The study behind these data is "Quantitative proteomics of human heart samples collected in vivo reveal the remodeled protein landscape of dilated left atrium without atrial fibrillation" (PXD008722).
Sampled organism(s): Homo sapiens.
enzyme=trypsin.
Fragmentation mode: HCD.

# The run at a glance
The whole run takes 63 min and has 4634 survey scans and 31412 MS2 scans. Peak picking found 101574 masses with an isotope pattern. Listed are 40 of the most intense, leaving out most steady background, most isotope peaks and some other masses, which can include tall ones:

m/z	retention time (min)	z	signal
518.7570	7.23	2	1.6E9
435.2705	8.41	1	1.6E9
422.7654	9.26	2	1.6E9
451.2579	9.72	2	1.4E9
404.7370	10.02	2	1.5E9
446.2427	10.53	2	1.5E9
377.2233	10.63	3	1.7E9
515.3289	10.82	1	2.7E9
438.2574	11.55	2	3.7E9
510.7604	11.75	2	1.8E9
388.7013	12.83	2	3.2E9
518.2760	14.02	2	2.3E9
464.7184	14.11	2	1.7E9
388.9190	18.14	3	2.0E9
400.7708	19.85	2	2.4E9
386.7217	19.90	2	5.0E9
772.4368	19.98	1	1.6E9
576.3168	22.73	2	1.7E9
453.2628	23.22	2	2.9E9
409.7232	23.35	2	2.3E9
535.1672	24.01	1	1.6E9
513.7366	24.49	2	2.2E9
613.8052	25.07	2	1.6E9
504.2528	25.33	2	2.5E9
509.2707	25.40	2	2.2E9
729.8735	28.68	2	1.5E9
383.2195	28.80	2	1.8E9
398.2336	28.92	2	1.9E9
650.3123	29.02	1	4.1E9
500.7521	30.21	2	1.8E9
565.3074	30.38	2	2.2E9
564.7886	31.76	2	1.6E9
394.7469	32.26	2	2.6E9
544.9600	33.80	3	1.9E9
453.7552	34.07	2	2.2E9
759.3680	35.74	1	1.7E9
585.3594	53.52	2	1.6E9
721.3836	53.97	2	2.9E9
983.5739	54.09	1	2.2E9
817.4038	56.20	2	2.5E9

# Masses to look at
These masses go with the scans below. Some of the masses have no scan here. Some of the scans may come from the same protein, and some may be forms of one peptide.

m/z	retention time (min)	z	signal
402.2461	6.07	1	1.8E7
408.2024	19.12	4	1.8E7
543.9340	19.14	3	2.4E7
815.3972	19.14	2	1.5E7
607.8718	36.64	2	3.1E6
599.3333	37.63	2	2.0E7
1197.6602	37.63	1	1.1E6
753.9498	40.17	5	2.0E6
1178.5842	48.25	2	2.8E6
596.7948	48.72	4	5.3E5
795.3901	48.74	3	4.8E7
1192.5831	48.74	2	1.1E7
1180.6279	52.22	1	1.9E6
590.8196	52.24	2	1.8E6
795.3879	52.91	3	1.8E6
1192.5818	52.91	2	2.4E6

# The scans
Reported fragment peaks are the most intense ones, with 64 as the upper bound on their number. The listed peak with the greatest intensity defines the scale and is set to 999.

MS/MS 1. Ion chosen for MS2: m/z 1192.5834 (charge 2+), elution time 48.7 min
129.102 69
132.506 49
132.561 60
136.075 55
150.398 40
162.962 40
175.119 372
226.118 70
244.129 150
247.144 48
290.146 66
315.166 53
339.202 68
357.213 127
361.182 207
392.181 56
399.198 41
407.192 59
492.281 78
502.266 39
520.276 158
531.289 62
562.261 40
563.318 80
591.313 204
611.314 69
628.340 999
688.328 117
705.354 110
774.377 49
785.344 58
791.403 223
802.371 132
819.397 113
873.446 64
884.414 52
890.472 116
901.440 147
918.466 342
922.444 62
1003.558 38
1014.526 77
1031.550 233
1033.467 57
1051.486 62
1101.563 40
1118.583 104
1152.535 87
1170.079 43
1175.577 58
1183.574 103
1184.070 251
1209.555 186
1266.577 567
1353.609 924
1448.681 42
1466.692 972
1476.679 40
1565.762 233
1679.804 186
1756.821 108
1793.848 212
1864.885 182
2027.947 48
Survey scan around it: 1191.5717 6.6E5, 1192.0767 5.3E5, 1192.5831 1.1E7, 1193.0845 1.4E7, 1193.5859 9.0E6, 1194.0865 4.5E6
Candidate: KDLYANNVLSGGTT[Formyl]MYPGIADR - 90%
From: Actin, aortic smooth muscle (ACTA2, P62736) (or a close relative)
Ion assignments:
Imm-Y: 136.075
y1: 175.119
b2-H2O: 226.118
b2: 244.129
y2: 290.146
int LSGG: 315.166
b3-H2O: 339.202
b3: 357.213
y3: 361.182
int DLY: 392.181
int ANNV: 399.198
a4: 492.281
b4-H2O: 502.266
b4: 520.276
y5: 531.289
a5: 563.318
b5: 591.313
y6-NH3: 611.314
y6: 628.340
b6-NH3: 688.328
b6: 705.354
y7-NH3: 774.377
y7: 791.403
b7-NH3: 802.371
b7: 819.397
a8: 890.472
b8-NH3: 901.440
b8: 918.466
y8: 922.444
a9: 1003.558
b9-NH3: 1014.526
b9: 1031.550
y9-H2O: 1033.467
y9: 1051.486
b10-NH3: 1101.563
b10: 1118.583
y10: 1152.535
parent-H2O^2+: 1183.574
parent-NH3^2+: 1184.070
y11: 1209.555
y12: 1266.577
y13: 1353.609
y14-H2O: 1448.681
y14: 1466.692
y15: 1565.762
y16: 1679.804
b16: 1756.821
y17: 1793.848
y18: 1864.885
y19: 2027.947

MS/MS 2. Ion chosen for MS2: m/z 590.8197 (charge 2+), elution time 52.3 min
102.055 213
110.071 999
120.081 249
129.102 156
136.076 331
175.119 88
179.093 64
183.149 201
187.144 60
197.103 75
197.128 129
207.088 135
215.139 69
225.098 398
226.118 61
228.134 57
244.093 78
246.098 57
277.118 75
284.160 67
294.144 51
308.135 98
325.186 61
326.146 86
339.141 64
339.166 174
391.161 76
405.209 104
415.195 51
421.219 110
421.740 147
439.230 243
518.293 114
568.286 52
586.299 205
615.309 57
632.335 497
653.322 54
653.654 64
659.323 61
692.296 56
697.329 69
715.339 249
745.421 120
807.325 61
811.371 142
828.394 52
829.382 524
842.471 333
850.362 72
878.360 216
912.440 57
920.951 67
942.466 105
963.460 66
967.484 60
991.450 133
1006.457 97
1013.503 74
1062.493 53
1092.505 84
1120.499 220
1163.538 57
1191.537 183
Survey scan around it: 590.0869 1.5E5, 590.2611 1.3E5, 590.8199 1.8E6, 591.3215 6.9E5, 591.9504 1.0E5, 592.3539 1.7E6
Candidate: [Gln->pyro-Glu]-QLNPINLTER - 99%
From: RNA 3'-terminal phosphate cyclase (RTCA, O00442)
Ion assignments:
Imm-E: 102.055
y1: 175.119
a2: 197.128
b3: 339.166
y3: 405.209
y7^2+: 421.740
y4: 518.293
y5-NH3: 615.309
y5: 632.335
y6: 745.421
y7: 842.471

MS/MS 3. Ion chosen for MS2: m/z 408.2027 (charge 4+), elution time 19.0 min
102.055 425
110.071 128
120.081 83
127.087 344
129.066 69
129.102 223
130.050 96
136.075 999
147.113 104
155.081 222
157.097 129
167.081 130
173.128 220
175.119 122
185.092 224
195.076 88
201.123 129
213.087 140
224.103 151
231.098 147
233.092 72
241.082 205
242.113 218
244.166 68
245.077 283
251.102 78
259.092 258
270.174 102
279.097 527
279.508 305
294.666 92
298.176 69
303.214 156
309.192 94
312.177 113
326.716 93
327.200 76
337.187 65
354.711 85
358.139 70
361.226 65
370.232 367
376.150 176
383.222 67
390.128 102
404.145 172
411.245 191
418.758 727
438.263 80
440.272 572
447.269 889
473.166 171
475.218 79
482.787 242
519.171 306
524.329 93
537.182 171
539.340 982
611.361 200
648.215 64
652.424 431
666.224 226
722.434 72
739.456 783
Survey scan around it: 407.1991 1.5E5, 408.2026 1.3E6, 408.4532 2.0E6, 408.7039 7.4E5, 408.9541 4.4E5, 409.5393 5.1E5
Candidate: Q[Deamidated]EYDEAGPSIVHRK - 95%
From: Actin, aortic smooth muscle (ACTA2, P62736) (or a close relative)
Ion assignments:
a1: 102.055
Imm-H: 110.071
int GP-CO: 127.087
int AG: 129.066
y1-H2O: 129.102
Imm-Y: 136.075
y1: 147.113
int GP: 155.081
int PS-CO: 157.097
int PS-H2O: 167.081
int SI-CO: 173.128
int PS: 185.092
int SI: 201.123
int GPS-H2O: 224.103
a2: 231.098
b2-H2O: 241.082
int GPS: 242.113
int DE: 245.077
int YD-CO: 251.102
b2: 259.092
y4^2+: 270.174
int YD: 279.097
y7^3+: 279.508
int PSI: 298.176
y2: 303.214
y5^2+: 326.716
y6-H2O^2+: 361.226
y6^2+: 370.232
b3-H2O: 404.145
y7^2+: 418.758
y8-H2O^2+: 438.263
y3: 440.272
y8^2+: 447.269
y9^2+: 482.787
b4-H2O: 519.171
b4: 537.182
y4: 539.340
b5-H2O: 648.215
y5: 652.424
b5: 666.224
y6-NH3: 722.434
y6: 739.456

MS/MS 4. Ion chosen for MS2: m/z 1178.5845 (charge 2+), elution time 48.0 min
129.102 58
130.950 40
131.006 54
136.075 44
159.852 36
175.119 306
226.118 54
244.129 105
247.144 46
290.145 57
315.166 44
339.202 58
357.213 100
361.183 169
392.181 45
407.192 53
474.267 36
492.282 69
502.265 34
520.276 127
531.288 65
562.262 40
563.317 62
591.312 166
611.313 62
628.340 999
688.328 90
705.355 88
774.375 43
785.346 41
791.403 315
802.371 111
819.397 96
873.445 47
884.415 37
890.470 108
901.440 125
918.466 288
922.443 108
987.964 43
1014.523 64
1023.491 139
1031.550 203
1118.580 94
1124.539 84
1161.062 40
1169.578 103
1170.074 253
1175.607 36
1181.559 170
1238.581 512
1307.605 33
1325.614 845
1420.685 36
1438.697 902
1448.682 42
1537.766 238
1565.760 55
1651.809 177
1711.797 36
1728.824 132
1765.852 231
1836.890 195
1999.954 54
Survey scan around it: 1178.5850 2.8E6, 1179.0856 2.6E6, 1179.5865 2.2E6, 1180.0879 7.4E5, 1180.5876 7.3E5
Relative to scan 1, this peptide measures about 28.00 Da lighter. Recurring here: scan 1's b10, y1, y2, y3, y5, y6, y7 and y8. Shifted by that mass: that scan's b16 to 1728.824, y9 to 1023.491, y10 to 1124.539, y11 to 1181.559, y12 to 1238.581.
Candidate: KDLYANNVLSGGTTMYPGIADR - 99%
From: Actin, aortic smooth muscle (ACTA2, P62736) (or a close relative)
Ion assignments:
Imm-Y: 136.075
y1: 175.119
b2-H2O: 226.118
b2: 244.129
y2: 290.145
int LSGG: 315.166
b3-H2O: 339.202
b3: 357.213
y3: 361.183
int DLY: 392.181
y4: 474.267
a4: 492.282
b4-H2O: 502.265
b4: 520.276
y5: 531.288
a5: 563.317
b5: 591.312
y6-NH3: 611.313
y6: 628.340
b6-NH3: 688.328
b6: 705.355
y7-NH3: 774.375
y7: 791.403
b7-NH3: 802.371
b7: 819.397
a8: 890.470
b8-NH3: 901.440
b8: 918.466
y8: 922.443
b9-NH3: 1014.523
y9: 1023.491
b9: 1031.550
b10: 1118.580
y10: 1124.539
parent-H2O^2+: 1169.578
parent-NH3^2+: 1170.074
b11: 1175.607
y11: 1181.559
y12: 1238.581
y13-H2O: 1307.605
y13: 1325.614
y14-H2O: 1420.685
y14: 1438.697
y15: 1537.766
b15: 1565.760
y16: 1651.809
b16-NH3: 1711.797
b16: 1728.824
y17: 1765.852
y18: 1836.890
y19: 1999.954

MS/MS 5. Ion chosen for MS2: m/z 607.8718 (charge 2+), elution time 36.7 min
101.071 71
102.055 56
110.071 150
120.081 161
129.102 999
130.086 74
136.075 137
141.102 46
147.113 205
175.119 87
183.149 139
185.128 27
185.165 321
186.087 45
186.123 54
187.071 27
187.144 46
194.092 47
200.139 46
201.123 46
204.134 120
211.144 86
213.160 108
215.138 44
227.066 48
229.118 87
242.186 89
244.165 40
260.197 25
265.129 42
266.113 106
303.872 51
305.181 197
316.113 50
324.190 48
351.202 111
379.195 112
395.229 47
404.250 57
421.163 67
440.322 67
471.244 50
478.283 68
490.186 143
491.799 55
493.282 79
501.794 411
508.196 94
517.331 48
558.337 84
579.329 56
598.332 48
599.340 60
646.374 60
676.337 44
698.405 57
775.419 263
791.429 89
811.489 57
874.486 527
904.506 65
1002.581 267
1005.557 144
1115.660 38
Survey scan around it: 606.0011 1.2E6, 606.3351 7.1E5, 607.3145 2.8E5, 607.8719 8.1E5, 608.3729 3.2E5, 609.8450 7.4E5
Candidate: VLKVEELVTGK - 99%
From: Ankyrin repeat domain-containing protein 1 (ANKRD1, Q15327)
Ion assignments:
Imm-E: 102.055
y1-H2O: 129.102
y1-NH3: 130.086
y1: 147.113
a2: 185.165
y2-H2O: 186.123
int VT: 201.123
y2: 204.134
b2: 213.160
int VE: 229.118
int LK: 242.186
y3: 305.181
y4: 404.250
b4: 440.322
int VEEL: 471.244
y9-NH3^2+: 493.282
y9^2+: 501.794
y5: 517.331
y10^2+: 558.337
y6: 646.374
b6: 698.405
y7: 775.419
b7: 811.489
y8: 874.486
y9: 1002.581
y10: 1115.660

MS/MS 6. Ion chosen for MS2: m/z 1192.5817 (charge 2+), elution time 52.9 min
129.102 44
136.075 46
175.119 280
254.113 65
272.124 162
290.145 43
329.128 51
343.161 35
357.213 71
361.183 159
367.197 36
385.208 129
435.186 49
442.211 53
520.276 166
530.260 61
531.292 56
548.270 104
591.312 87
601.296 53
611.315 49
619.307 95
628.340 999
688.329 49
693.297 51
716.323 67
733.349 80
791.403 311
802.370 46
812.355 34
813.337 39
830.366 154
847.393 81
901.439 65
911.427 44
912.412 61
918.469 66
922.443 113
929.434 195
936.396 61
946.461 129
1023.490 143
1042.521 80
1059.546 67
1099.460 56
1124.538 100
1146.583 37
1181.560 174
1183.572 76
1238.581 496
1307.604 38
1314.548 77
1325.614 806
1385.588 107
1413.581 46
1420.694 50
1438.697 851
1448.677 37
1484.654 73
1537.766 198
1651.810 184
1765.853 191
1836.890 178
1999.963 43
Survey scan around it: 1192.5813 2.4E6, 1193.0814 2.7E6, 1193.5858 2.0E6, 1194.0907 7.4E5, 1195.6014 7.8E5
Same precursor as scan 1, but 4 min later. A modification may sit on another residue here, which would move the fragments between the two sites. Recurring here: that scan's y1, y2, y3, y5, y6, y7 and y8.
Candidate: [Formyl]-KDLYANNVLSGGTTMYPGIADR - 85%
From: Actin, aortic smooth muscle (ACTA2, P62736) (or a close relative)
Ion assignments:
a1: 129.102
Imm-Y: 136.075
y1: 175.119
b2-H2O: 254.113
b2: 272.124
y2: 290.145
a3: 357.213
y3: 361.183
b3-H2O: 367.197
b3: 385.208
a4: 520.276
b4-H2O: 530.260
y5: 531.292
b4: 548.270
a5: 591.312
b5-H2O: 601.296
y6-NH3: 611.315
b5: 619.307
y6: 628.340
b6-NH3: 716.323
b6: 733.349
y7: 791.403
b7-NH3: 830.366
b7: 847.393
a8: 918.469
y8: 922.443
b8-NH3: 929.434
b8: 946.461
y9: 1023.490
b9-NH3: 1042.521
b9: 1059.546
y10: 1124.538
b10: 1146.583
y11: 1181.560
parent-H2O^2+: 1183.572
y12: 1238.581
y13-H2O: 1307.604
y13: 1325.614
y14-H2O: 1420.694
y14: 1438.697
y15: 1537.766
y16: 1651.810
y17: 1765.853
y18: 1836.890
y19: 1999.963

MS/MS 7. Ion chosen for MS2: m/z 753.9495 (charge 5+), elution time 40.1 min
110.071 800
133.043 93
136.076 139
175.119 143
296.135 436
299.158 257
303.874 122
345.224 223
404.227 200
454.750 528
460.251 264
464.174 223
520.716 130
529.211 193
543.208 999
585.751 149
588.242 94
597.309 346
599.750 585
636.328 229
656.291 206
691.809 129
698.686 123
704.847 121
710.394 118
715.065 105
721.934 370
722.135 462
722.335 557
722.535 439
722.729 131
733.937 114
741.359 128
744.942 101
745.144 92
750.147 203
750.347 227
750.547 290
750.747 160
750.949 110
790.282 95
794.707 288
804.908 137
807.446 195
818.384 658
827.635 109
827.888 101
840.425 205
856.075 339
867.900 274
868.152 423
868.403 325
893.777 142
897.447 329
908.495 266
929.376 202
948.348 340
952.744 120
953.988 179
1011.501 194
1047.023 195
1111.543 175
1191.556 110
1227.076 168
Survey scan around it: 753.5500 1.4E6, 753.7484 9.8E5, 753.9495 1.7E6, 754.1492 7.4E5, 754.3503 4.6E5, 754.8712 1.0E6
Candidate: TGHYEC[Carbamidomethyl]AEHLIAC[Carbamidomethyl]EADLNAKDREGDTPLHDAVR at M+2 - 99%
From: Ankyrin repeat domain-containing protein 1 (ANKRD1, Q15327)
Ion assignments:
Imm-H: 110.071
Imm-C(cam): 133.043
Imm-Y: 136.076
y1: 175.119
b3: 296.135
y5^2+: 299.158
y3: 345.224
y7^2+: 404.227
y8^2+: 454.750
y4: 460.251
b9^2+: 543.208
b5: 588.242
y5: 597.309
b10^2+: 599.750
y17^3+: 636.328
b11^2+: 656.291
b12^2+: 691.809
y6: 710.394
y31^5+: 721.934
y31^5+ 13C: 722.135
y31^5+ 13C2: 722.335
y31^5+ 13C3: 722.535
y20^3+: 741.359
parent-NH3^5+: 750.147
parent-NH3^5+ 13C: 750.347
parent-NH3^5+ 13C2: 750.547
parent-NH3^5+ 13C3: 750.747
y21^3+: 794.707
y14^2+: 804.908
y7: 807.446
y22^3+: 818.384
y15^2+: 840.425
y23^3+: 856.075
y24^3+: 893.777
y16^2+: 897.447
y8: 908.495
b16^2+: 929.376
b8: 948.348
b25^3+: 952.744
y17^2+: 953.988
y18^2+: 1011.501
y19^2+: 1047.023
y20^2+: 1111.543
y21^2+: 1191.556
y22^2+: 1227.076

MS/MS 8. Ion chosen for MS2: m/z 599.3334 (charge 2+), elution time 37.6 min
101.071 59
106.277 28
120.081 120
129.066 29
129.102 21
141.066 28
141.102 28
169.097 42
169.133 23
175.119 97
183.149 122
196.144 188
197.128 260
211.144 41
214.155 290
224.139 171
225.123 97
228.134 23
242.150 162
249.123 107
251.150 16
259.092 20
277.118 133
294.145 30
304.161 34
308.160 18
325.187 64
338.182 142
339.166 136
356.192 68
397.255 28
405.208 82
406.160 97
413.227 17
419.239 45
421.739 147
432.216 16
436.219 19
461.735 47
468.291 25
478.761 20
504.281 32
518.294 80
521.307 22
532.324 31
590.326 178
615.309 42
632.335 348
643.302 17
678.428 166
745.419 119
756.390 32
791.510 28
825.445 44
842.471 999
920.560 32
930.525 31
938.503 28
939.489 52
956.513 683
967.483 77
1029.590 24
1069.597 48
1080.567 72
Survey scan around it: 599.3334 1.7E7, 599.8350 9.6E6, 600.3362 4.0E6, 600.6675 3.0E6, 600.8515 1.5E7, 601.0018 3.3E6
Against scan 2, this peptide measures about 17.03 Da heavier. The peaks in common include scan 2's y1, y3, y4, y5, y6, y7 and y7^2+. Moved by the same mass: that scan's b3 to 356.192.
Candidate: QLNPINLTER - 99%
From: RNA 3'-terminal phosphate cyclase (RTCA, O00442)
Ion assignments:
a1: 101.071
y1: 175.119
int PI-CO: 183.149
int PI: 211.144
a2: 214.155
b2-H2O: 224.139
b2-NH3: 225.123
int LN: 228.134
b2: 242.150
y2: 304.161
y5-NH3^2+: 308.160
int LNP: 325.187
b3-H2O: 338.182
b3-NH3: 339.166
b3: 356.192
y3: 405.208
y7-NH3^2+: 413.227
y7^2+: 421.739
b4-NH3: 436.219
y8^2+: 478.761
y4: 518.294
parent-H2O^2+: 590.326
y5-NH3: 615.309
y5: 632.335
y6: 745.419
y7-NH3: 825.445
y7: 842.471
y8-H2O: 938.503
y8-NH3: 939.489
y8: 956.513
y9: 1069.597
Another precursor seems to contribute: FEEIPIAHIK [z=2] - b2 277.118, y3 397.255, b3 406.160, y4 468.291, y6 678.428, y7 791.510, y8 920.560

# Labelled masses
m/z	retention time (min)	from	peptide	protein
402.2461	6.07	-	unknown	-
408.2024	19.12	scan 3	Q[Deamidated]EYDEAGPSIVHRK	ACTA2 (or a close relative)
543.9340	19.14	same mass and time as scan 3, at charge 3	Q[Deamidated]EYDEAGPSIVHRK	ACTA2 (or a close relative)
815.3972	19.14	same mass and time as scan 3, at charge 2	Q[Deamidated]EYDEAGPSIVHRK	ACTA2 (or a close relative)
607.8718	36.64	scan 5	VLKVEELVTGK	ANKRD1
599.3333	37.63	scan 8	QLNPINLTER	RTCA
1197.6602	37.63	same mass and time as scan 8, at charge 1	QLNPINLTER	RTCA
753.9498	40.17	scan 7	TGHYEC[Carbamidomethyl]AEHLIAC[Carbamidomethyl]EADLNAKDREGDTPLHDAVR at M+2	ANKRD1
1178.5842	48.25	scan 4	KDLYANNVLSGGTTMYPGIADR	ACTA2 (or a close relative)
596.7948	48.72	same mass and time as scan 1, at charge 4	KDLYANNVLSGGTT[Formyl]MYPGIADR	ACTA2 (or a close relative)
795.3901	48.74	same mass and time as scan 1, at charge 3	KDLYANNVLSGGTT[Formyl]MYPGIADR	ACTA2 (or a close relative)
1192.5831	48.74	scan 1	KDLYANNVLSGGTT[Formyl]MYPGIADR	ACTA2 (or a close relative)
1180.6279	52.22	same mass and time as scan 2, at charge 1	[Gln->pyro-Glu]-QLNPINLTER	RTCA
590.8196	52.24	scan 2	[Gln->pyro-Glu]-QLNPINLTER	RTCA
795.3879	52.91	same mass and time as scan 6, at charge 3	[Formyl]-KDLYANNVLSGGTTMYPGIADR	ACTA2 (or a close relative)
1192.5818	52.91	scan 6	[Formyl]-KDLYANNVLSGGTTMYPGIADR	ACTA2 (or a close relative)

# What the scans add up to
- Scans 1, 3, 4 and 6: 2 peptides of Actin, aortic smooth muscle (ACTA2, P62736). These scans cover residues 293-314 and 362-375 of its 377 residues. Each could also come from a close relative.
- Scans 5 and 7: 2 peptides of Ankyrin repeat domain-containing protein 1 (ANKRD1, Q15327). These scans cover residues 3-13 and 229-261 of its 319 residues.